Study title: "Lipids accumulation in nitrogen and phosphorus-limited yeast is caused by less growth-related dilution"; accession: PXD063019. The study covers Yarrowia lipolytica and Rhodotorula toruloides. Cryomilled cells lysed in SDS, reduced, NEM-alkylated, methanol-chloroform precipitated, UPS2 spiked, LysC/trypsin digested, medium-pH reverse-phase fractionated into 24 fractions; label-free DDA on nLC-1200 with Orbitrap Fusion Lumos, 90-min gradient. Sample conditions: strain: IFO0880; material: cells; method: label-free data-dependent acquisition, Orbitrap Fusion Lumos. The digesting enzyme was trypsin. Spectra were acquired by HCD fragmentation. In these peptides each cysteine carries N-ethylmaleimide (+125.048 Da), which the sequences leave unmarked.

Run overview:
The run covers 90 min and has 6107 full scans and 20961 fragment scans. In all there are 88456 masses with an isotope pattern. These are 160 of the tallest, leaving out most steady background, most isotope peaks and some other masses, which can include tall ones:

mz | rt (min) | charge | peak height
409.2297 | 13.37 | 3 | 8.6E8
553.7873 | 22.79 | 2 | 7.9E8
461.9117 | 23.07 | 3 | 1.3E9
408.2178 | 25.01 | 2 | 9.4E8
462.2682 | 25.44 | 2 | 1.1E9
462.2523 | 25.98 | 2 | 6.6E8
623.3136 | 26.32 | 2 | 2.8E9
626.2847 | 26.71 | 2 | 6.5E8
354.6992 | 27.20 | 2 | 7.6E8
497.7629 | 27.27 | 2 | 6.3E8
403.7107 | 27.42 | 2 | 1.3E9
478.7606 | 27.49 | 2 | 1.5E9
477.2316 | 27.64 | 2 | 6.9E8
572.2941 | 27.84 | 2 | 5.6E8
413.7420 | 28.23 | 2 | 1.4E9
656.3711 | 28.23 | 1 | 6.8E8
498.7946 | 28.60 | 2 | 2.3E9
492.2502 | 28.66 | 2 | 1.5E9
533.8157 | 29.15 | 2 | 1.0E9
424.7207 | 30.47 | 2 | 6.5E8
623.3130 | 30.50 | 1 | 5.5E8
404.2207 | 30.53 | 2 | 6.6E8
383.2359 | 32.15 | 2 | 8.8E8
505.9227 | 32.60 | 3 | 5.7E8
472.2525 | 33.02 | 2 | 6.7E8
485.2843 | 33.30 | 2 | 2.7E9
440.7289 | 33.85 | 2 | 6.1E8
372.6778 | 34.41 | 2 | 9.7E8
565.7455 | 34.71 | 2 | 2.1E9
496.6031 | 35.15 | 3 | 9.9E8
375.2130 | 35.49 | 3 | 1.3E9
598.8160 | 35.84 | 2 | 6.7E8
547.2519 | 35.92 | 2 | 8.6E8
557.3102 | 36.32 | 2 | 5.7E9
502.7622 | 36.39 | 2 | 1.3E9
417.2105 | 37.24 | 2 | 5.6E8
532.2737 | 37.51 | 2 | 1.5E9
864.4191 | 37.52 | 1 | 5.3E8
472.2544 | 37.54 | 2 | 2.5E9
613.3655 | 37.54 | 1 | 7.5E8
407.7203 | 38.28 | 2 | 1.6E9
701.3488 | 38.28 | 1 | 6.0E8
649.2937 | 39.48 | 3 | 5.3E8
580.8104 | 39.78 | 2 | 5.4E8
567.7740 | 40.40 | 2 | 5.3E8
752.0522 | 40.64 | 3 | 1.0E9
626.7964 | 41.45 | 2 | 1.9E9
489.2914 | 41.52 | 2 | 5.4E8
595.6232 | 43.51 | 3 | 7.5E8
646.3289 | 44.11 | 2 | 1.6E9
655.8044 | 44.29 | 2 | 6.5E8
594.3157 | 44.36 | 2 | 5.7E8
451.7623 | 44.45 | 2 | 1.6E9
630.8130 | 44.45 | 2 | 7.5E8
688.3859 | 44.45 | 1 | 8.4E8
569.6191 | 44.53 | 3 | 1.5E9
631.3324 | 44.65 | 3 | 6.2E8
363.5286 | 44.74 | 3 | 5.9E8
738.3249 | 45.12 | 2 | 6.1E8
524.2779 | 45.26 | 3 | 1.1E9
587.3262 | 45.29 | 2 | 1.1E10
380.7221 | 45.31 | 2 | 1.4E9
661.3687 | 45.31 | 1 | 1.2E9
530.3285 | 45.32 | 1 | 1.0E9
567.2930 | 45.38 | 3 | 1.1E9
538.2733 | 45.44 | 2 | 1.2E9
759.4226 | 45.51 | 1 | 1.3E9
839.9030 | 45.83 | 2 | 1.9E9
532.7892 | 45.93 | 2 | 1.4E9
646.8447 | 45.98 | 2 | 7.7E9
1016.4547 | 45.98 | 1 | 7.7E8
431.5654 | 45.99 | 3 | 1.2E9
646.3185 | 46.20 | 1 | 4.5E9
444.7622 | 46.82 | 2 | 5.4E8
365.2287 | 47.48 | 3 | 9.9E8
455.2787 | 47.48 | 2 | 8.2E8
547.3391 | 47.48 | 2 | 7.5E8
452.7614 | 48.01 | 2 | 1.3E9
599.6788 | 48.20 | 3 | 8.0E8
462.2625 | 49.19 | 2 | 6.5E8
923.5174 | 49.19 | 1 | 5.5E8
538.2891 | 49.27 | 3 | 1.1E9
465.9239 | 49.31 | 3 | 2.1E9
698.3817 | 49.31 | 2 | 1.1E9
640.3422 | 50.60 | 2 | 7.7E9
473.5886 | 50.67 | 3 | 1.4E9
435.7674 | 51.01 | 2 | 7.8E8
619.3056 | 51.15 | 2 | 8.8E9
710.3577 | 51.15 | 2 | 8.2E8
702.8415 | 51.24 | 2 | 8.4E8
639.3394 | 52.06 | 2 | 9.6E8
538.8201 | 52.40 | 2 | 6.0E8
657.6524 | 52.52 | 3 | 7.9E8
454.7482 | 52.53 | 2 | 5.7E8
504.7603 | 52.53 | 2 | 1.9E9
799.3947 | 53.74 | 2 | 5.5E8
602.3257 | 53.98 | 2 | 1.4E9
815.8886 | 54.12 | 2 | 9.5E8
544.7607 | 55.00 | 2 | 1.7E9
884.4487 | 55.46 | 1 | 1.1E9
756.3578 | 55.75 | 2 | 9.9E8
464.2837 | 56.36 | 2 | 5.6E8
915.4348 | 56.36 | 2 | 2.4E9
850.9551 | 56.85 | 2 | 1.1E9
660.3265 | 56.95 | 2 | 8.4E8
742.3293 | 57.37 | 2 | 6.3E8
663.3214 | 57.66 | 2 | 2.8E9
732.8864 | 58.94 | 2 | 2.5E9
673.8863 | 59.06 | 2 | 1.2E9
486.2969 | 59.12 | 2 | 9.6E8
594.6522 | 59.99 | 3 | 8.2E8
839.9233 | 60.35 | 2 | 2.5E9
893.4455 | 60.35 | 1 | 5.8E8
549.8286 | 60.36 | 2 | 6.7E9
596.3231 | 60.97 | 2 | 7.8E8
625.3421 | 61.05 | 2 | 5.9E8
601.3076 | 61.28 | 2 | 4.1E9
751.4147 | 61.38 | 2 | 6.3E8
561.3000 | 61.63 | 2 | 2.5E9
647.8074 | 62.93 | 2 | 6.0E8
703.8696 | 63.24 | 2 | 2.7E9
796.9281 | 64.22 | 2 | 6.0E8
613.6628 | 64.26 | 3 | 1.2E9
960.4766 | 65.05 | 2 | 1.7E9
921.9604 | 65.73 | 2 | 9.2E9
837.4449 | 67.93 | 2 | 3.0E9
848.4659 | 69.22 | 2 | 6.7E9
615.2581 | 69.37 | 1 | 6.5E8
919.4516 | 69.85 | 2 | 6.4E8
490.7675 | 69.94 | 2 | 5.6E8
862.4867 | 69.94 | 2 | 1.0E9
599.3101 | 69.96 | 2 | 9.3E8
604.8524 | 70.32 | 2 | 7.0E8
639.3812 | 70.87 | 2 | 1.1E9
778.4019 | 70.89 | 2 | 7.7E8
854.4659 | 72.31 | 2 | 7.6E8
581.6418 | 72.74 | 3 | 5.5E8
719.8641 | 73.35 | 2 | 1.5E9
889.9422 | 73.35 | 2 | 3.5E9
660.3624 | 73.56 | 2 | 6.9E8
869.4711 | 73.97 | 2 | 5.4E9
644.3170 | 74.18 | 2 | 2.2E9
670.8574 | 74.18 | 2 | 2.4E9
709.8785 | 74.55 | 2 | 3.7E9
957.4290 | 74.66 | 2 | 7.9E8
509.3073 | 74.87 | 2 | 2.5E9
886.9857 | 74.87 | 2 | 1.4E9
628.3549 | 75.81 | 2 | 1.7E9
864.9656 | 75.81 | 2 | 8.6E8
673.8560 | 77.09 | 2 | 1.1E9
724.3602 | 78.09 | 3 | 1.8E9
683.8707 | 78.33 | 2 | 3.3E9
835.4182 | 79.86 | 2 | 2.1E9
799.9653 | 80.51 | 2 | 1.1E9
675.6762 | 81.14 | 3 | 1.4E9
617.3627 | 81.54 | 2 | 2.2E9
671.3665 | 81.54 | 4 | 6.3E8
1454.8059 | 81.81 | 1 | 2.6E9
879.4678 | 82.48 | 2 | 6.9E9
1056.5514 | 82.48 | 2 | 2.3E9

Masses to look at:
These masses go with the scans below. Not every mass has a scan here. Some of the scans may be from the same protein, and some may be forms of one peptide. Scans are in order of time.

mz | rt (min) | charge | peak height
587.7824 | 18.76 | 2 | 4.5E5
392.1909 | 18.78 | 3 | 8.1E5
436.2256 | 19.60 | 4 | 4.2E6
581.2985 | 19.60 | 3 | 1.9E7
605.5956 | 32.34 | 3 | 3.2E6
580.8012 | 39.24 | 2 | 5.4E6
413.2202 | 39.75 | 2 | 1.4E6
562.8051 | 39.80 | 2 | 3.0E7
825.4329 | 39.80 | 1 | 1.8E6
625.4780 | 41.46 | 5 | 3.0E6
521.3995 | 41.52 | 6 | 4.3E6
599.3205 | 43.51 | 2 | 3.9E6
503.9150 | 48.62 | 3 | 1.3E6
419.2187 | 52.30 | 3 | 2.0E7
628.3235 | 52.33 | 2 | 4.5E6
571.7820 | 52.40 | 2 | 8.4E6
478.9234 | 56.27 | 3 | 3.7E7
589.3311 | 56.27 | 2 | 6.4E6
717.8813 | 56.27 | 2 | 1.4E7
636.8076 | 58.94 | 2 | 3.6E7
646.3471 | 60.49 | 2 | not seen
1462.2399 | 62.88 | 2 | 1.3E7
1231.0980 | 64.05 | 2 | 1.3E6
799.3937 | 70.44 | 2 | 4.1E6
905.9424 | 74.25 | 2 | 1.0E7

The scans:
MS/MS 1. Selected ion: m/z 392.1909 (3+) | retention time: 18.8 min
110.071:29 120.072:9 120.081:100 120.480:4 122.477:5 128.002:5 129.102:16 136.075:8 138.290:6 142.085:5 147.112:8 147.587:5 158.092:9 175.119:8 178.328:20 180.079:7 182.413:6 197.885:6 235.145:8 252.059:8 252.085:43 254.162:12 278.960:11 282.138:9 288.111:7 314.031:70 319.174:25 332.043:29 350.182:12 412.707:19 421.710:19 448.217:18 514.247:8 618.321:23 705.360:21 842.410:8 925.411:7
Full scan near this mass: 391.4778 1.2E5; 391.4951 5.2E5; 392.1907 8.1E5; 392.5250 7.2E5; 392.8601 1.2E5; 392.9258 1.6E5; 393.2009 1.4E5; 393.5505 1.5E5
What each peak is: 175.12 (y1 +R); 319.17 (y3 +SG); 448.22 (y4 +E); 618.32 (y6 +GL); 705.36 (y7 +S); 842.41 (y8 +H); 421.71 (y8²⁺); 514.25 (y10²⁺ +GQ); 158.09 (y1-NH3); 412.71 (y8-H2O²⁺); 925.41 (b9-H2O); 110.07 (imm(H)); 120.08 (imm(F))
Matches:
#1 FGQHSGLESGR [near certain, 99%]
From: BY PROTMAP: gi|647396724|emb|CDR39189.1| RHTO0S04e02630g1_1 [Rhodosporidium toruloides] (FGENESH: predicted gene_9.251, A0A0K3CH50)

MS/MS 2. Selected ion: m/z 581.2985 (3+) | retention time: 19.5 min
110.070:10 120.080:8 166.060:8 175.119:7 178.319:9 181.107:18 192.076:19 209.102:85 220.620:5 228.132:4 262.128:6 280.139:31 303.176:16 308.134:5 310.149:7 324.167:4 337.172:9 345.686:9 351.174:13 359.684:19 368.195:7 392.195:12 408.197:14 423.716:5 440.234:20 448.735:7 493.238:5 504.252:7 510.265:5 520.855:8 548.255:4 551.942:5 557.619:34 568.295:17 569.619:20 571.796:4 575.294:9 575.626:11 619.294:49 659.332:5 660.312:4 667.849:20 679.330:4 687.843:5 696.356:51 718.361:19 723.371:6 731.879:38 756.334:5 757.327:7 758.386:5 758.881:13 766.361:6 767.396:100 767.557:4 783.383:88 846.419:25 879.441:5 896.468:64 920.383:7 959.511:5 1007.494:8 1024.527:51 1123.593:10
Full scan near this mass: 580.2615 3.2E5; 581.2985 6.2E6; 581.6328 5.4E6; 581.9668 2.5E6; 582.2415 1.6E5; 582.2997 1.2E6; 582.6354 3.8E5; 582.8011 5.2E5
What each peak is: 175.12 (y1 +R); 303.18 (y2 +Q); 440.23 (y3 +H); 220.62 (y3²⁺); 568.30 (y4 +Q); 696.36 (y5 +Q); 783.38 (y6 +S); 392.20 (y6²⁺); 896.47 (y7 +I); 448.74 (y7²⁺); 1024.53 (y8 +Q); 1123.59 (y9 +V); 667.85 (y11²⁺ +PN); 731.88 (y13²⁺ +AG); 767.40 (y14²⁺ +A); 557.62 (y15³⁺ +H); 209.10 (b2 +AH); 280.14 (b3 +A); 351.17 (b4 +A); 408.20 (b5 +G); 619.29 (b7 +PN); 310.15 (b7²⁺); 718.36 (b8 +V); 359.68 (b8²⁺); 846.42 (b9 +Q); 423.72 (b9²⁺); 959.51 (b10 +I); 679.33 (y5-NH3); 766.36 (y6-NH3); 879.44 (y7-NH3); 1007.49 (y8-NH3); 504.25 (y8-NH3²⁺); 659.33 (y11-NH3²⁺); 687.84 (y12-NH3²⁺); 723.37 (y13-NH3²⁺); 758.39 (y14-H2O²⁺); 758.88 (y14-NH3²⁺); 262.13 (b3-H2O); 181.11 (a2); 575.29 (p-H2O³⁺); 575.63 (p-NH3³⁺); 228.13 (VQ internal); 110.07 (imm(H))
Matches:
#1 AHAAGPNVQISQQHQR [near certain, 99%]
From: Histone deacetylation protein Rxt3-domain containing protein (AAT19DRAFT_16766, A0A2T0A499)

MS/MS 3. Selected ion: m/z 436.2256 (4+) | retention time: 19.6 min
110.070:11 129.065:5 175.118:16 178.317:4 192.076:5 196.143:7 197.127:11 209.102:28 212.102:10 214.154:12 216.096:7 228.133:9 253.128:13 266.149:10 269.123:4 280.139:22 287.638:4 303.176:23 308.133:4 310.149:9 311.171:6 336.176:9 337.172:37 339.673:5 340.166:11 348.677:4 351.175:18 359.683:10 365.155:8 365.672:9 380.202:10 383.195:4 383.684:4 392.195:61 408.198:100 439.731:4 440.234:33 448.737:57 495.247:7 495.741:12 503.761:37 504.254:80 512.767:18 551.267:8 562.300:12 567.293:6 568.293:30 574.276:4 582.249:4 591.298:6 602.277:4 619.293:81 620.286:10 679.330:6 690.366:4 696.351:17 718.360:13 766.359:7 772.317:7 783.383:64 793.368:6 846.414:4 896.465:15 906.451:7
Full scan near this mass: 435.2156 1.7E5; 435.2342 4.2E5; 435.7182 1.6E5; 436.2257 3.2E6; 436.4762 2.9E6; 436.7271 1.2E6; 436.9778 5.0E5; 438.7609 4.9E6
Same neutral mass as scan 2, at another charge and at about the same time. The peaks in common include that scan's y2, y3, y4, y5, y6, y6²⁺, y7 and y7²⁺.
What each peak is: 175.12 (y1 +R); 303.18 (y2 +Q); 440.23 (y3 +H); 568.29 (y4 +Q); 696.35 (y5 +Q); 348.68 (y5²⁺); 783.38 (y6 +S); 392.20 (y6²⁺); 896.47 (y7 +I); 448.74 (y7²⁺); 512.77 (y8²⁺ +Q); 562.30 (y9²⁺ +V); 209.10 (b2 +AH); 280.14 (b3 +A); 351.18 (b4 +A); 408.20 (b5 +G); 253.13 (b6²⁺ +P); 619.29 (b7 +N); 310.15 (b7²⁺); 718.36 (b8 +V); 359.68 (b8²⁺); 846.41 (b9 +Q); 551.27 (y4-NH3); 679.33 (y5-NH3); 340.17 (y5-NH3²⁺); 766.36 (y6-NH3); 383.68 (y6-NH3²⁺); 439.73 (y7-H2O²⁺); 503.76 (y8-H2O²⁺); 504.25 (y8-NH3²⁺); 380.20 (a5); 591.30 (a7); 690.37 (a8); 129.07 (AG internal); 212.10 (PN internal); 216.10 (SQ internal); 228.13 (VQ internal); 269.12 (GPN internal); 311.17 (PNV internal); 110.07 (imm(H))
Matches:
#1 AHAAGPNVQISQQHQR [near certain, 99%]
From: Histone deacetylation protein Rxt3-domain containing protein (AAT19DRAFT_16766, A0A2T0A499)

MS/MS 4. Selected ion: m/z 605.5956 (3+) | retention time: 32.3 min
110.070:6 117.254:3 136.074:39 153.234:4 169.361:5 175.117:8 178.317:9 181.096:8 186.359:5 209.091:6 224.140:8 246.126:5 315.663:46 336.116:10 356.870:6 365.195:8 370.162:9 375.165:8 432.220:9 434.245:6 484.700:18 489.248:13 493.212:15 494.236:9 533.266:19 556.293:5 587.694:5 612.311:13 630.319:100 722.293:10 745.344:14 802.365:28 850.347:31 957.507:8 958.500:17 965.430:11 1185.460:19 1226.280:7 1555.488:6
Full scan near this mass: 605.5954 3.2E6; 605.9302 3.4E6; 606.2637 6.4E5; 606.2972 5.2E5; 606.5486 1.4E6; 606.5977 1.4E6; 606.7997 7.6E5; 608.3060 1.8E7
What each peak is: 175.12 (y1 +R); 432.22 (y3 +QE); 533.27 (y4 +T); 630.32 (y5 +P); 315.66 (y5²⁺); 745.34 (y6 +D); 802.37 (y7 +G); 965.43 (y8 +Y); 365.20 (b3 +LNH); 494.24 (b4 +E); 722.29 (b5 +C); 850.35 (b6 +Q); 1185.46 (b9 +YGD); 612.31 (y5-H2O); 336.12 (YGD internal); 110.07 (imm(H)); 136.07 (imm(Y))
Matches:
#1 LNHECQYGDPTQER [near certain, 99%]
From: RHTO0S27e00562g1_1 (RHTO0S_27e00562g, A0A061BNC0)

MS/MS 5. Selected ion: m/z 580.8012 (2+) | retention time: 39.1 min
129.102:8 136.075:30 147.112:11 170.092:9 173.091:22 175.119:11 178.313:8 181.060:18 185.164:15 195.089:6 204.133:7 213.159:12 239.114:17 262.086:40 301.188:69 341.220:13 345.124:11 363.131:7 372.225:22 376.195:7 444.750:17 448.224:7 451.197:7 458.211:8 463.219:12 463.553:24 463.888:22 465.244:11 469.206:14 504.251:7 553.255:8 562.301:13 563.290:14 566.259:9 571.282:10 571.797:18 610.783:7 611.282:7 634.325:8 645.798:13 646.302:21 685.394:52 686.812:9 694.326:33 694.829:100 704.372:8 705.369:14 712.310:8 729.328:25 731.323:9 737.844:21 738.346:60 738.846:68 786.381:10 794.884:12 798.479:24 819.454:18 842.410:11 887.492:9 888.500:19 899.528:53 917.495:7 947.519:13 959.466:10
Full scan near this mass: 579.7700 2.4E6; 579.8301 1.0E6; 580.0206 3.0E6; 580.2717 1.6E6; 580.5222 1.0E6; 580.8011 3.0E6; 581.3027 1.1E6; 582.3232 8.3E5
What each peak is: 147.11 (y1 +K); 204.13 (y2 +G); 301.19 (y3 +P); 372.23 (y4 +A); 685.39 (y7 +AEI); 798.48 (y8 +I); 899.53 (y9 +T); 262.09 (b2 +NM[+15.9949]); 363.13 (b3 +T); 129.10 (y1-H2O); 345.12 (b3-H2O); 458.21 (b4-H2O); 842.41 (b8-H2O); 571.80 (p-H2O²⁺)
Matches:
#1 NM[+15.9949]TIAEIAPGK [near certain, 99%]
From: BY PROTMAP: gi|647396724|emb|CDR39189.1| RHTO0S04e02630g1_1 [Rhodosporidium toruloides] (FGENESH: predicted gene_9.251, A0A0K3CH50)

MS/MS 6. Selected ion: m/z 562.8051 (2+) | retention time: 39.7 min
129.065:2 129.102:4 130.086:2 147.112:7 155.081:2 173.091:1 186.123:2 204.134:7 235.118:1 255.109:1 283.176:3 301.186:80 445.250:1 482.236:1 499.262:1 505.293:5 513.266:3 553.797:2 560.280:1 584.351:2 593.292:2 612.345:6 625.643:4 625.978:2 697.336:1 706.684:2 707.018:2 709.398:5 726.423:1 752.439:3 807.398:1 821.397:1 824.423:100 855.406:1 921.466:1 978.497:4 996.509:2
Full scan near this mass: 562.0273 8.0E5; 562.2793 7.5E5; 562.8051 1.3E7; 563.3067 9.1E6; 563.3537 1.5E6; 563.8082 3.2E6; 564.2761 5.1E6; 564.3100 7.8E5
What each peak is: 147.11 (y1 +K); 204.13 (y2 +G); 301.19 (y3 +P); 513.27 (y5 +PD); 505.29 (y9²⁺); 499.26 (b4); 612.35 (b5 +L); 709.40 (b6 +P); 824.42 (b7 +D); 978.50 (b9 +PG); 129.10 (y1-H2O); 130.09 (y1-NH3); 186.12 (y2-H2O); 283.18 (y3-H2O); 255.11 (b2-NH3); 482.24 (b4-NH3); 807.40 (b7-NH3); 584.35 (a5); 553.80 (p-H2O²⁺); 155.08 (PG internal)
Matches:
#1 DRLNLPDPGK [near certain, 99%]
From: BY PROTMAP: gi|472583183|gb|EMS20837.1| mitochondrial import receptor subunit TOM40 [Rhodosporidium toruloides NP11] gi|647397407|emb|CDR40390.1| RHTO0S05e02762g1_1 [Rhodosporidium toruloides] (FGENESH: predicted gene_6.424, A0A0K3CK86)

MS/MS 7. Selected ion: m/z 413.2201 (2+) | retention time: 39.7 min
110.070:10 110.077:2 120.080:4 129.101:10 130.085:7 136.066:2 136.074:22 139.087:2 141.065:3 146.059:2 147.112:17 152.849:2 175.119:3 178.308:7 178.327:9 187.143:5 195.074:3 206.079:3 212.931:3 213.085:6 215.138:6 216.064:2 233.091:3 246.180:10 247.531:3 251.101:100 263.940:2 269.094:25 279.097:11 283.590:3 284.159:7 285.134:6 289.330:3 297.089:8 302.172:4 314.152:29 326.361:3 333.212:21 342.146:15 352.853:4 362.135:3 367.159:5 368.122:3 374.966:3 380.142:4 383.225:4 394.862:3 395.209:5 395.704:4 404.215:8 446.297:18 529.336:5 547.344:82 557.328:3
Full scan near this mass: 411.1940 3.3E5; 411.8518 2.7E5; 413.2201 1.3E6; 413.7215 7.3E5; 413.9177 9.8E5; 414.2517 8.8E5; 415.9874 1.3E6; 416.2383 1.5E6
What each peak is: 147.11 (y1 +K); 246.18 (y2 +V); 333.21 (y3 +S); 446.30 (y4 +L); 547.34 (y5 +T); 279.10 (b2 +DY); 380.14 (b3 +T); 129.10 (y1-H2O); 130.09 (y1-NH3); 215.14 (y4-NH3²⁺); 529.34 (y5-H2O); 362.14 (b3-H2O); 251.10 (a2); 404.22 (p-H2O²⁺); 284.16 (TLS-H2O internal); 302.17 (TLS internal); 136.07 (imm(Y))
Matches:
#1 DYTLSVK [very likely, 95%]
From: BY PROTMAP: gi|472583183|gb|EMS20837.1| mitochondrial import receptor subunit TOM40 [Rhodosporidium toruloides NP11] gi|647397407|emb|CDR40390.1| RHTO0S05e02762g1_1 [Rhodosporidium toruloides] (FGENESH: predicted gene_6.424, A0A0K3CK86)

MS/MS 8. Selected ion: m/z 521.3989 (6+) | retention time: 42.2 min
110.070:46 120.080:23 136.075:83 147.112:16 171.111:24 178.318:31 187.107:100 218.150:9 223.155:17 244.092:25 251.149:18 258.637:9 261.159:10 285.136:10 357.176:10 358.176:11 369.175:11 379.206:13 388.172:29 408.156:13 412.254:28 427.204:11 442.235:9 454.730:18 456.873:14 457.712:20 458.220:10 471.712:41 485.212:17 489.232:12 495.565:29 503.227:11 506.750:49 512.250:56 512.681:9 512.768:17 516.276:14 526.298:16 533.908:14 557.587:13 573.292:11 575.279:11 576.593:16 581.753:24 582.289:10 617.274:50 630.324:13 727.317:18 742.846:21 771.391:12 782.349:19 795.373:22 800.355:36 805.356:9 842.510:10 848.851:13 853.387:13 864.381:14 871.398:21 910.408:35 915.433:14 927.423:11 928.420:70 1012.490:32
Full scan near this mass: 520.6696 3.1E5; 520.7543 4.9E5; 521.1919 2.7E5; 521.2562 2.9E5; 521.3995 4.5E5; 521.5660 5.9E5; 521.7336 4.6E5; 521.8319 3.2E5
What each peak is: 379.21 (y3 +FGR); 258.64 (y4²⁺ +H); 573.29 (y5 +G); 771.39 (y7 +PT); 915.43 (y9 +GS); 458.22 (y9²⁺); 1012.49 (y10 +P); 506.75 (y10²⁺); 575.28 (y11²⁺ +H); 742.85 (y14²⁺ +GMF); 495.57 (y14³⁺); 800.36 (y15²⁺ +D); 533.91 (y15³⁺); 557.59 (y16³⁺ +A); 864.38 (y17²⁺ +G); 576.59 (y17³⁺); 251.15 (b2 +HI); 805.36 (b8); 471.71 (b9²⁺ +H); 581.75 (b11²⁺ +YG); 388.17 (b11³⁺); 617.27 (b12²⁺ +A); 727.32 (b14²⁺ +YG); 485.21 (b14³⁺); 848.85 (b17²⁺ +ADG); 223.16 (a2); 244.09 (GAD internal); 285.14 (FH internal); 110.07 (imm(H)); 120.08 (imm(F)); 136.08 (imm(Y))
Matches:
#1 HISESGHGHYGAYGADGMFHPGSPTGHFGR [near certain, 99%]
From: BY PROTMAP: gi|647396724|emb|CDR39189.1| RHTO0S04e02630g1_1 [Rhodosporidium toruloides] (FGENESH: predicted gene_9.251, A0A0K3CH50)

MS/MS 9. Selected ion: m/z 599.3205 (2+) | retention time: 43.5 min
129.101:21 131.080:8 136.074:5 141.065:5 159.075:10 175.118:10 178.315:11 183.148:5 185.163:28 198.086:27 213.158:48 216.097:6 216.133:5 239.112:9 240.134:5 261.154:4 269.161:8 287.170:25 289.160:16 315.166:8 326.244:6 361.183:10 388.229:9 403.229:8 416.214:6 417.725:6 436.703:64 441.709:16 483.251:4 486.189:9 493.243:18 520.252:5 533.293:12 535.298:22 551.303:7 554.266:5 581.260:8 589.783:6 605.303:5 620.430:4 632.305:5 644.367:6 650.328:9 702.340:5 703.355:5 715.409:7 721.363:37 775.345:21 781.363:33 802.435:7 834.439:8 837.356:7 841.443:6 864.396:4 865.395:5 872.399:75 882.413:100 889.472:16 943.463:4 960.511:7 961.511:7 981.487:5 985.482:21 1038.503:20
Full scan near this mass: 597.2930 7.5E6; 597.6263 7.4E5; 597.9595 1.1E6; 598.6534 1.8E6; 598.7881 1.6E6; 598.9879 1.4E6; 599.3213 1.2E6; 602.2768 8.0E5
What each peak is: 775.35 (y7); 872.40 (y8 +P); 436.70 (y8²⁺); 985.48 (y9 +L); 493.24 (y9²⁺); 213.16 (b2 +IV); 326.24 (b3 +L); 129.10 (y1-H2O); 185.16 (a2)
Matches:
#1 IVLPPTDGEEK [very likely, 90%]
From: Histone deacetylation protein Rxt3-domain containing protein (AAT19DRAFT_16766, A0A2T0A499)

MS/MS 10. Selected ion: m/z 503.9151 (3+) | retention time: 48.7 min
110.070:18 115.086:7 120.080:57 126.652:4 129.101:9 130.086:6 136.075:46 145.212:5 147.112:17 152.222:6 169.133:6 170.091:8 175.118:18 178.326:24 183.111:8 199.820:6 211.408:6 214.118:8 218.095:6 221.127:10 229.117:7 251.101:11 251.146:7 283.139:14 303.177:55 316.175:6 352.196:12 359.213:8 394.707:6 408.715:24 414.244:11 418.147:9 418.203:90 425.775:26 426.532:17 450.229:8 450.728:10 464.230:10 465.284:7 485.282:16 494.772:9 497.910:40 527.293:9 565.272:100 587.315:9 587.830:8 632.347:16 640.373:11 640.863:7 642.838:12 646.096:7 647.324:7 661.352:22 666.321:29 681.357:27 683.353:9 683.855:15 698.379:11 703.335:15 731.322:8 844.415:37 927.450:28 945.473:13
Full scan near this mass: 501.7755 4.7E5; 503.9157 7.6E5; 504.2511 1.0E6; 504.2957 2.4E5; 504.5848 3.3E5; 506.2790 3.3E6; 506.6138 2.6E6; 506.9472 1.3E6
What each peak is: 175.12 (y1 +R); 303.18 (y3 +GA); 418.20 (y4 +D); 565.27 (y5 +F); 283.14 (y5²⁺); 666.32 (y6 +T); 352.20 (b3 +LTH); 465.28 (b4 +L); 681.36 (b6 +TN[+0.9840]); 844.42 (b7 +Y); 945.47 (b8 +T); 927.45 (b8-H2O); 464.23 (b8-H2O²⁺); 497.91 (p-H2O³⁺); 110.07 (imm(H)); 120.08 (imm(F)); 136.08 (imm(Y))
Matches:
#1 LTHLTN[+0.9840]YTFDGAR [near certain, 98%]
From: BY PROTMAP: gi|472583183|gb|EMS20837.1| mitochondrial import receptor subunit TOM40 [Rhodosporidium toruloides NP11] gi|647397407|emb|CDR40390.1| RHTO0S05e02762g1_1 [Rhodosporidium toruloides] (FGENESH: predicted gene_6.424, A0A0K3CK86)

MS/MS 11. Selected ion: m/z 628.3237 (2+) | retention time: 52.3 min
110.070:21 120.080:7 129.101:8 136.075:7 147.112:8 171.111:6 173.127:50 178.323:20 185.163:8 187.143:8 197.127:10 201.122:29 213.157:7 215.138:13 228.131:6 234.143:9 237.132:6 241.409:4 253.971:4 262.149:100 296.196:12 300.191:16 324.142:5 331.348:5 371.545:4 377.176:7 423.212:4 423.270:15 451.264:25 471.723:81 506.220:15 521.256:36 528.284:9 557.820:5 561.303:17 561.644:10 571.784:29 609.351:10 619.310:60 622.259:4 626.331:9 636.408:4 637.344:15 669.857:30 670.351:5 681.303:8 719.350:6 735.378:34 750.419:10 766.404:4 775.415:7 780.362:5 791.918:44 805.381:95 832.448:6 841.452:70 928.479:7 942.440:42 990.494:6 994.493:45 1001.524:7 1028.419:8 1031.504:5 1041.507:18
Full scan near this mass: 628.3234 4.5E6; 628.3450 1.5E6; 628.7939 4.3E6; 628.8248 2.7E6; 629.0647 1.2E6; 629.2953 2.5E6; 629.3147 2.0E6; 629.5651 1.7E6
What each peak is: 262.15 (y2 +SR); 377.18 (y3 +D); 506.22 (y4 +E); 805.38 (y6 +WL); 942.44 (y7 +H); 471.72 (y7²⁺); 1041.51 (y8 +V); 521.26 (y8²⁺); 571.78 (y9²⁺ +T); 215.14 (b2 +IT); 451.26 (b4 +VH); 637.34 (b5 +W); 994.49 (b8 +LED); 197.13 (b2-H2O); 296.20 (b3-H2O); 187.14 (a2); 423.27 (a4); 609.35 (a5); 173.13 (TV-CO internal); 201.12 (TV internal); 237.13 (VH internal); 324.14 (HW internal); 423.21 (VHW internal); 110.07 (imm(H))
Matches:
#1 ITVHWLEDSR [near certain, 99%]
From: glutathione transferase (FGENESH: predicted gene_1.483, A0A0K3C7I6)

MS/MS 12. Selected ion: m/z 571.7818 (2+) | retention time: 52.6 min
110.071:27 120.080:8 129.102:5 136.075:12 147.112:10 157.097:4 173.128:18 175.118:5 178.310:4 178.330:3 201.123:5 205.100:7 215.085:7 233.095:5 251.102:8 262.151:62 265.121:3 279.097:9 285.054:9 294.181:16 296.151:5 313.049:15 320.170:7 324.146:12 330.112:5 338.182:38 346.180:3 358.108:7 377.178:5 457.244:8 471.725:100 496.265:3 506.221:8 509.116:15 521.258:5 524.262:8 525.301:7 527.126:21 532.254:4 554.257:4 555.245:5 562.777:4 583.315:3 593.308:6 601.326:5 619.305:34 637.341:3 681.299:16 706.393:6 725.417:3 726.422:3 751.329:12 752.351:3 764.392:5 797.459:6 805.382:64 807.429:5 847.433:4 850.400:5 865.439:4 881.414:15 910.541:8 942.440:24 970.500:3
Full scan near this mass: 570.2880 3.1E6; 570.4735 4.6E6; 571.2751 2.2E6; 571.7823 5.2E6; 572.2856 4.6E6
Compared with scan 11, the neutral mass is about 113.08 Da lighter. The peaks in common include scan 11's y2, y3, y4, y6, y7, y7²⁺ and y8²⁺. Moved by the same mass: that scan's b4 to 338.18 (b3 here), b5 to 524.26 (b4 here), b8 to 881.41 (b7 here).
What each peak is: 175.12 (y1 +R); 262.15 (y2 +S); 377.18 (y3 +D); 506.22 (y4 +E); 619.31 (y5 +L); 805.38 (y6 +W); 942.44 (y7 +H); 471.73 (y7²⁺); 521.26 (y8²⁺ +V); 201.12 (b2 +TV); 338.18 (b3 +H); 524.26 (b4 +W); 637.34 (b5 +L); 881.41 (b7 +ED); 320.17 (b3-H2O); 173.13 (a2); 496.27 (a4); 562.78 (p-H2O²⁺); 296.15 (HW-CO internal); 324.15 (HW internal); 110.07 (imm(H))
Matches:
#1 TVHWLEDSR [near certain, 99%]
From: glutathione transferase (FGENESH: predicted gene_1.483, A0A0K3C7I6)

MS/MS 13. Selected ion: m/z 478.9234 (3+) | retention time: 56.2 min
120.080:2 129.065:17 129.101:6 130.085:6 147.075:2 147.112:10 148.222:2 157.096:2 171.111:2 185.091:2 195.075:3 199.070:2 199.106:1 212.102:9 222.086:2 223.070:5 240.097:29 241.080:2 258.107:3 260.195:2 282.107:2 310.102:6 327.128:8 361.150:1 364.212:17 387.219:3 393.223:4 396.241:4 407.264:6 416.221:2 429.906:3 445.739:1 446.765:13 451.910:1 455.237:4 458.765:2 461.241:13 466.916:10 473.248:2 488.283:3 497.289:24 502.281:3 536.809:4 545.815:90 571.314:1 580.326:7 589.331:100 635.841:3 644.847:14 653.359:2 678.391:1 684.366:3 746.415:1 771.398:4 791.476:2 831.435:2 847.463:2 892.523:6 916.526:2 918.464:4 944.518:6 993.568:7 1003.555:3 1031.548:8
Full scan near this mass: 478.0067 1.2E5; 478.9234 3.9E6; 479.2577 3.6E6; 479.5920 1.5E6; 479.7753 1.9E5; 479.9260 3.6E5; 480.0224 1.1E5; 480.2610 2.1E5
What each peak is: 147.11 (y1 +K); 260.20 (y2 +L); 407.26 (y3 +F); 678.39 (y5 +RD); 791.48 (y6 +L); 396.24 (y6²⁺); 892.52 (y7 +T); 446.77 (y7²⁺); 993.57 (y8 +T); 497.29 (y8²⁺); 545.82 (y9²⁺ +P); 364.21 (y9³⁺); 589.33 (y10²⁺ +S); 393.22 (y10³⁺); 653.36 (y11²⁺ +Q); 258.11 (b2 +EQ); 129.10 (y1-H2O); 130.09 (y1-NH3); 488.28 (y8-H2O²⁺); 536.81 (y9-H2O²⁺); 580.33 (y10-H2O²⁺); 644.85 (y11-NH3²⁺); 240.10 (b2-H2O); 241.08 (b2-NH3); 327.13 (b3-H2O); 473.25 (p-NH3³⁺); 157.10 (SP-CO internal); 171.11 (PT-CO internal); 185.09 (SP internal); 199.11 (PT internal); 684.37 (PTTLRD internal); 120.08 (imm(F))
Matches:
#1 EQSPTTLRDFLK [near certain, 99%]
From: BY PROTMAP: gi|647396724|emb|CDR39189.1| RHTO0S04e02630g1_1 [Rhodosporidium toruloides] (FGENESH: predicted gene_9.251, A0A0K3CH50)

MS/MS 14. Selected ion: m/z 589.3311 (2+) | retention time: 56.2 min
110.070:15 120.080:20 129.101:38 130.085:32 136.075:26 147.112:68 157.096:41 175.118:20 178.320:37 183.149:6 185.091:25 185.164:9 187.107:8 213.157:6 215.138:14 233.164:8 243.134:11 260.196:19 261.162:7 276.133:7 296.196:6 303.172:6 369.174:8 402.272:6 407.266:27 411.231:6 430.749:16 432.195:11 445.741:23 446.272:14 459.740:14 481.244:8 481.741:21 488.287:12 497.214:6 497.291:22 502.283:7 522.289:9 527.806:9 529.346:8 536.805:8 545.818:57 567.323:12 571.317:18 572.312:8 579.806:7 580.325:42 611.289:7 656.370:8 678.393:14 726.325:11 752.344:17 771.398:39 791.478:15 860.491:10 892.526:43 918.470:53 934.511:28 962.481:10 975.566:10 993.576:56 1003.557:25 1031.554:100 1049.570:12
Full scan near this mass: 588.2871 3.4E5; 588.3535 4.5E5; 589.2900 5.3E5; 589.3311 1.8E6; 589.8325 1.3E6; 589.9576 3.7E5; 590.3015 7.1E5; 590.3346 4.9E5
Relative to scan 13, this peptide measures about 257.10 Da lighter. The two peak together, so the shorter may have broken off the longer in the ion source. Shared peaks include that scan's y2, y3, y5, y6, y7, y8, y8²⁺ and y9²⁺.
What each peak is: 147.11 (y1 +K); 260.20 (y2 +L); 407.27 (y3 +F); 522.29 (y4 +D); 678.39 (y5 +R); 791.48 (y6 +L); 892.53 (y7 +T); 993.58 (y8 +T); 497.29 (y8²⁺); 545.82 (y9²⁺ +P); 185.09 (b2 +SP); 656.37 (b6); 771.40 (b7 +D); 918.47 (b8 +F); 459.74 (b8²⁺); 1031.55 (b9 +L); 129.10 (y1-H2O); 130.09 (y1-NH3); 975.57 (y8-H2O); 488.29 (y8-H2O²⁺); 536.81 (y9-H2O²⁺); 369.17 (b4-H2O); 157.10 (a2); 1003.56 (a9); 580.33 (p-H2O²⁺); 215.14 (TL internal); 233.16 (FL-CO internal); 261.16 (FL internal); 120.08 (imm(F))
Matches:
#1 SPTTLRDFLK [near certain, 99%]
From: BY PROTMAP: gi|647396724|emb|CDR39189.1| RHTO0S04e02630g1_1 [Rhodosporidium toruloides] (FGENESH: predicted gene_9.251, A0A0K3CH50)

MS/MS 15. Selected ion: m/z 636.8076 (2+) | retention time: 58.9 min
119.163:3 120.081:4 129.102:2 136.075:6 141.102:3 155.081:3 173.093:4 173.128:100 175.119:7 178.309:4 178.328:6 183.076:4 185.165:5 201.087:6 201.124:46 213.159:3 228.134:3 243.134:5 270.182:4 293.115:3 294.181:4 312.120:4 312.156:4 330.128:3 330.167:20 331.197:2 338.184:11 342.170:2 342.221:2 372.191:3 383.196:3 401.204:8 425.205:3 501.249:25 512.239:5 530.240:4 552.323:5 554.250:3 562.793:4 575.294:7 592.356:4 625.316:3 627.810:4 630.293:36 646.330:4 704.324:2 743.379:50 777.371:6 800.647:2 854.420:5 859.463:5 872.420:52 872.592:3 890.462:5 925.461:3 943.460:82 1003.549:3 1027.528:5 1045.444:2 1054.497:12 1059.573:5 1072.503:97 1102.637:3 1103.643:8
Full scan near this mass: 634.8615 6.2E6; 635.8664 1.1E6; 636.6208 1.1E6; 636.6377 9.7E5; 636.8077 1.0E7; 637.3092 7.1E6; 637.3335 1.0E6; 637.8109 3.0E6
What each peak is: 175.12 (y1 +R); 338.18 (y2 +Y); 501.25 (y3 +Y); 630.29 (y4 +E); 743.38 (y5 +L); 372.19 (y5²⁺); 872.42 (y6 +E); 943.46 (y7 +A); 1072.50 (y8 +E); 201.12 (b2 +SL); 330.17 (b3 +E); 401.20 (b4 +A); 530.24 (b5 +E); 854.42 (y6-H2O); 1054.50 (y8-H2O); 312.16 (b3-H2O); 383.20 (b4-H2O); 512.24 (b5-H2O); 625.32 (b6-H2O); 173.13 (a2); 627.81 (p-H2O²⁺); 173.09 (EA-CO internal); 183.08 (EA-H2O internal); 201.09 (EA internal); 243.13 (LE internal); 293.12 (EY internal); 136.08 (imm(Y))
Matches:
#1 SLEAELEYYR [near certain, 99%]
From: a variant or close relative of RHTO0S27e00562g1_1 (RHTO0S_27e00562g, A0A061BNC0)

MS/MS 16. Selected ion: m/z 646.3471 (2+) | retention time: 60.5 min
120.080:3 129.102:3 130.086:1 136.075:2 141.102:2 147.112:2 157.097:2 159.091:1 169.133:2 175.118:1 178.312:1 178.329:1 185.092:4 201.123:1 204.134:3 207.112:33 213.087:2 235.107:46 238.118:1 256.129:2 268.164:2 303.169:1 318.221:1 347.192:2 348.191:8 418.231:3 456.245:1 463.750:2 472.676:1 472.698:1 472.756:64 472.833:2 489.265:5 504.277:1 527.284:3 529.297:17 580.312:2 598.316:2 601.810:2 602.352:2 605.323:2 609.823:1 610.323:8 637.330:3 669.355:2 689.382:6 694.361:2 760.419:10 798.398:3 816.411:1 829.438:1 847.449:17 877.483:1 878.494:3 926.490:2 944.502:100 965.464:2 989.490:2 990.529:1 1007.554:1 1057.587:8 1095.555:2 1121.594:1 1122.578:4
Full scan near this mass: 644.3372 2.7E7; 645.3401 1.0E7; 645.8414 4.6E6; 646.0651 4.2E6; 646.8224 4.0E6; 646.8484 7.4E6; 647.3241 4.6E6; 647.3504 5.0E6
What each peak is: 147.11 (y1 +K); 347.19 (y3 +AE); 418.23 (y4 +A); 489.27 (y5 +A); 602.35 (y6 +L); 689.38 (y7 +S); 760.42 (y8 +A); 847.45 (y9 +S); 944.50 (y10 +P); 472.76 (y10²⁺); 1057.59 (y11 +L); 529.30 (y11²⁺); 235.11 (b2 +SF); 348.19 (b3 +L); 129.10 (y1-H2O); 130.09 (y1-NH3); 829.44 (y9-H2O); 926.49 (y10-H2O); 463.75 (y10-H2O²⁺); 207.11 (a2); 157.10 (PS-CO internal); 185.09 (PS internal); 201.12 (SL internal); 238.12 (PSA-H2O internal); 256.13 (PSA internal); 456.25 (PSASL internal); 527.28 (PSASLA internal); 120.08 (imm(F))
Matches:
#1 SFLPSASLAAAEK [near certain, 99%]
From: Histone deacetylation protein Rxt3-domain containing protein (AAT19DRAFT_16766, A0A2T0A499)

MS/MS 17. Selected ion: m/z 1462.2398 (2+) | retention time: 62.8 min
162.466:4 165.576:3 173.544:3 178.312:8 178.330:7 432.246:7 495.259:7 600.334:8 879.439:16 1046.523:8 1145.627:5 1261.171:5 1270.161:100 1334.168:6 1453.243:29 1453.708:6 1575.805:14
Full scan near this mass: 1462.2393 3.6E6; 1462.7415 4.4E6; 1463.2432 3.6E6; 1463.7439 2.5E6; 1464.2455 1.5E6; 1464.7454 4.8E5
What each peak is: 432.25 (y4); 600.33 (y6 +PA); 1046.52 (y11); 1575.81 (y16); 1270.16 (y26²⁺); 1334.17 (y28²⁺ +GA); 879.44 (b9); 1261.17 (y26-H2O²⁺); 1453.24 (p-H2O²⁺); 1453.71 (p-NH3²⁺); 495.26 (PPATQ internal)
Matches:
#1 QQGAPPATQPGTTLPAYVVSSASNPAPSTK [toss-up, 60%]
#2 another sequence or form [toss-up, 40%]
From: Histone deacetylation protein Rxt3-domain containing protein (AAT19DRAFT_16766, A0A2T0A499), if the peptide is right

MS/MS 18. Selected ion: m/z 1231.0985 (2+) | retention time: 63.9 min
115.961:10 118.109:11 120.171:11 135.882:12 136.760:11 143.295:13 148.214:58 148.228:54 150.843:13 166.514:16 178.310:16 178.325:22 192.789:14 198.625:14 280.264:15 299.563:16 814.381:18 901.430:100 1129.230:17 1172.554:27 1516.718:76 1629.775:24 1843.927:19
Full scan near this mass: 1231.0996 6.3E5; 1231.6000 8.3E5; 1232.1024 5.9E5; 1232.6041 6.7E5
What each peak is: 901.43 (y9); 1172.55 (y12 +EAA); 1516.72 (y16); 1629.78 (y17 +I); 1843.93 (y19 +TL); 814.38 (b9-H2O)
Matches:
#1 STGADSVTLISTGVEAAPGADEGVEK [toss-up, 60%]
#2 another sequence or form [toss-up, 40%]
From: Nucleolar protein 58 (FGENESH: predicted gene_1.768, A0A0K3C8G5), if the peptide is right

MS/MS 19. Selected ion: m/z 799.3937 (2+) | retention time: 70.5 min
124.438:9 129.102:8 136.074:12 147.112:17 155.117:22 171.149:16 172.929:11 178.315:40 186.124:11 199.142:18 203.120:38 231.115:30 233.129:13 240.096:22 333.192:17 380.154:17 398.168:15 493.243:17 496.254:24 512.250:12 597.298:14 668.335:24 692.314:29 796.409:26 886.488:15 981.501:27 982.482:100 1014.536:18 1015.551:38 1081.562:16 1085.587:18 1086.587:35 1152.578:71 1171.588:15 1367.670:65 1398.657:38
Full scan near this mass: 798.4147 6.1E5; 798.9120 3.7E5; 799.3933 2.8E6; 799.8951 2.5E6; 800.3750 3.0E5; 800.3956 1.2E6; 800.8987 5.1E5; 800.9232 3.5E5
What each peak is: 147.11 (y1 +K); 333.19 (y2 +W); 496.25 (y3 +Y); 597.30 (y4 +T); 668.34 (y5 +A); 796.41 (y6 +Q); 982.48 (y7 +W); 1152.58 (y9 +GI); 1367.67 (y11 +SQ); 231.12 (b2 +VM); 129.10 (y1-H2O); 203.12 (a2); 136.07 (imm(Y))
Matches:
#1 VMSQGIWQATYWK [near certain, 99%]
From: BY PROTMAP: gi|472583183|gb|EMS20837.1| mitochondrial import receptor subunit TOM40 [Rhodosporidium toruloides NP11] gi|647397407|emb|CDR40390.1| RHTO0S05e02762g1_1 [Rhodosporidium toruloides] (FGENESH: predicted gene_6.424, A0A0K3CK86)

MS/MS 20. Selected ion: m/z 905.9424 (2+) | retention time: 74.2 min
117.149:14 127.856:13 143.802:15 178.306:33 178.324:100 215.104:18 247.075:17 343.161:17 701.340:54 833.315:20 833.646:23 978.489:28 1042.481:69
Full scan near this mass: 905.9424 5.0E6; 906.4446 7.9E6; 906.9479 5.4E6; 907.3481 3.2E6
What each peak is: 701.34 (y6); 1042.48 (y8 +CI); 215.10 (b2 +VD); 343.16 (b4 +AG)
Matches:
#1 VDAGVDLVCIPAM[+15.9949]NPR [very likely, 90%]
From: BY PROTMAP: gi|472583183|gb|EMS20837.1| mitochondrial import receptor subunit TOM40 [Rhodosporidium toruloides NP11] gi|647397407|emb|CDR40390.1| RHTO0S05e02762g1_1 [Rhodosporidium toruloides] (FGENESH: predicted gene_6.424, A0A0K3CK86)

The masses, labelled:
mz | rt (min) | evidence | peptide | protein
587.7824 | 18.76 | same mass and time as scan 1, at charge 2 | FGQHSGLESGR | BY PROTMAP: gi|647396724|emb|CDR39189.1| RHTO0S04e02630g1_1 [Rhodosporidium toruloides] (A0A0K3CH50)
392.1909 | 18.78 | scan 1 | FGQHSGLESGR | BY PROTMAP: gi|647396724|emb|CDR39189.1| RHTO0S04e02630g1_1 [Rhodosporidium toruloides] (A0A0K3CH50)
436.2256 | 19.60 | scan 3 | AHAAGPNVQISQQHQR | Histone deacetylation protein Rxt3-domain containing protein (A0A2T0A499)
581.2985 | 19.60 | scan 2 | AHAAGPNVQISQQHQR | Histone deacetylation protein Rxt3-domain containing protein (A0A2T0A499)
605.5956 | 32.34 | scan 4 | LNHECQYGDPTQER | RHTO0S27e00562g1_1 (A0A061BNC0)
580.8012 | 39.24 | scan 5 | NM[+15.9949]TIAEIAPGK | BY PROTMAP: gi|647396724|emb|CDR39189.1| RHTO0S04e02630g1_1 [Rhodosporidium toruloides] (A0A0K3CH50)
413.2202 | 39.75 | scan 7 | DYTLSVK | BY PROTMAP: gi|472583183|gb|EMS20837.1| mitochondrial import receptor subunit TOM40 [Rhodosporidium toruloides NP11] gi|647397407|emb|CDR40390.1| RHTO0S05e02762g1_1 [Rhodosporidium toruloides] (A0A0K3CK86)
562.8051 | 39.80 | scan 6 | DRLNLPDPGK | BY PROTMAP: gi|472583183|gb|EMS20837.1| mitochondrial import receptor subunit TOM40 [Rhodosporidium toruloides NP11] gi|647397407|emb|CDR40390.1| RHTO0S05e02762g1_1 [Rhodosporidium toruloides] (A0A0K3CK86)
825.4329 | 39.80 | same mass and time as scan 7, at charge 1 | DYTLSVK | BY PROTMAP: gi|472583183|gb|EMS20837.1| mitochondrial import receptor subunit TOM40 [Rhodosporidium toruloides NP11] gi|647397407|emb|CDR40390.1| RHTO0S05e02762g1_1 [Rhodosporidium toruloides] (A0A0K3CK86)
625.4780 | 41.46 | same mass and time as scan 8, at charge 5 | HISESGHGHYGAYGADGMFHPGSPTGHFGR | BY PROTMAP: gi|647396724|emb|CDR39189.1| RHTO0S04e02630g1_1 [Rhodosporidium toruloides] (A0A0K3CH50)
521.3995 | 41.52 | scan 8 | HISESGHGHYGAYGADGMFHPGSPTGHFGR | BY PROTMAP: gi|647396724|emb|CDR39189.1| RHTO0S04e02630g1_1 [Rhodosporidium toruloides] (A0A0K3CH50)
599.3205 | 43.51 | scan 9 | IVLPPTDGEEK | Histone deacetylation protein Rxt3-domain containing protein (A0A2T0A499)
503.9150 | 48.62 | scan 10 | LTHLTN[+0.9840]YTFDGAR | BY PROTMAP: gi|472583183|gb|EMS20837.1| mitochondrial import receptor subunit TOM40 [Rhodosporidium toruloides NP11] gi|647397407|emb|CDR40390.1| RHTO0S05e02762g1_1 [Rhodosporidium toruloides] (A0A0K3CK86)
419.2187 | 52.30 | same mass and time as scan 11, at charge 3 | ITVHWLEDSR | glutathione transferase (A0A0K3C7I6)
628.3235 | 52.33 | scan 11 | ITVHWLEDSR | glutathione transferase (A0A0K3C7I6)
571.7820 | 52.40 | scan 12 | TVHWLEDSR | glutathione transferase (A0A0K3C7I6)
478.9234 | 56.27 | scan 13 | EQSPTTLRDFLK | BY PROTMAP: gi|647396724|emb|CDR39189.1| RHTO0S04e02630g1_1 [Rhodosporidium toruloides] (A0A0K3CH50)
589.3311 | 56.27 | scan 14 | SPTTLRDFLK | BY PROTMAP: gi|647396724|emb|CDR39189.1| RHTO0S04e02630g1_1 [Rhodosporidium toruloides] (A0A0K3CH50)
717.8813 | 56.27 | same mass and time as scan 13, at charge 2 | EQSPTTLRDFLK | BY PROTMAP: gi|647396724|emb|CDR39189.1| RHTO0S04e02630g1_1 [Rhodosporidium toruloides] (A0A0K3CH50)
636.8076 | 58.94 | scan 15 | SLEAELEYYR | a variant or close relative of RHTO0S27e00562g1_1 (A0A061BNC0)
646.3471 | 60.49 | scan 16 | SFLPSASLAAAEK | Histone deacetylation protein Rxt3-domain containing protein (A0A2T0A499)
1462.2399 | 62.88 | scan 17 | QQGAPPATQPGTTLPAYVVSSASNPAPSTK (uncertain) | Histone deacetylation protein Rxt3-domain containing protein (A0A2T0A499), if the peptide is right
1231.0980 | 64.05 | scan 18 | STGADSVTLISTGVEAAPGADEGVEK (uncertain) | Nucleolar protein 58 (A0A0K3C8G5), if the peptide is right
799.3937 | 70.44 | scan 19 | VMSQGIWQATYWK | BY PROTMAP: gi|472583183|gb|EMS20837.1| mitochondrial import receptor subunit TOM40 [Rhodosporidium toruloides NP11] gi|647397407|emb|CDR40390.1| RHTO0S05e02762g1_1 [Rhodosporidium toruloides] (A0A0K3CK86)
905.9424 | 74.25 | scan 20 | VDAGVDLVCIPAM[+15.9949]NPR | BY PROTMAP: gi|472583183|gb|EMS20837.1| mitochondrial import receptor subunit TOM40 [Rhodosporidium toruloides NP11] gi|647397407|emb|CDR40390.1| RHTO0S05e02762g1_1 [Rhodosporidium toruloides] (A0A0K3CK86)

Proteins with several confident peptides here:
- Scans 1, 5, 8, 13 and 14: 5 peptides of BY PROTMAP: gi|647396724|emb|CDR39189.1| RHTO0S04e02630g1_1 [Rhodosporidium toruloides] (FGENESH: predicted gene_9.251, A0A0K3CH50). These scans cover residues 133-162, 168-178, 218-228 and 1091-1102 of its 1229 residues.
- Scans 2, 3, 9 and 16: 3 peptides of Histone deacetylation protein Rxt3-domain containing protein (AAT19DRAFT_16766, A0A2T0A499). These scans cover residues 45-57, 381-396 and 813-823 of its 1006 residues. Scan 17 may belong here too.
- Scans 4 and 15: 2 peptides of RHTO0S27e00562g1_1 (RHTO0S_27e00562g, A0A061BNC0) or of its close relatives.
- Scans 6, 7, 10, 19 and 20: 5 peptides of BY PROTMAP: gi|472583183|gb|EMS20837.1| mitochondrial import receptor subunit TOM40 [Rhodosporidium toruloides NP11] gi|647397407|emb|CDR40390.1| RHTO0S05e02762g1_1 [Rhodosporidium toruloides] (FGENESH: predicted gene_6.424, A0A0K3CK86). These scans cover residues 46-55, 65-77, 176-182, 255-267 and 273-288 of its 376 residues.
- Scans 11 and 12: 2 peptides of glutathione transferase (FGENESH: predicted gene_1.483, A0A0K3C7I6). These scans cover residues 32-41 of its 260 residues.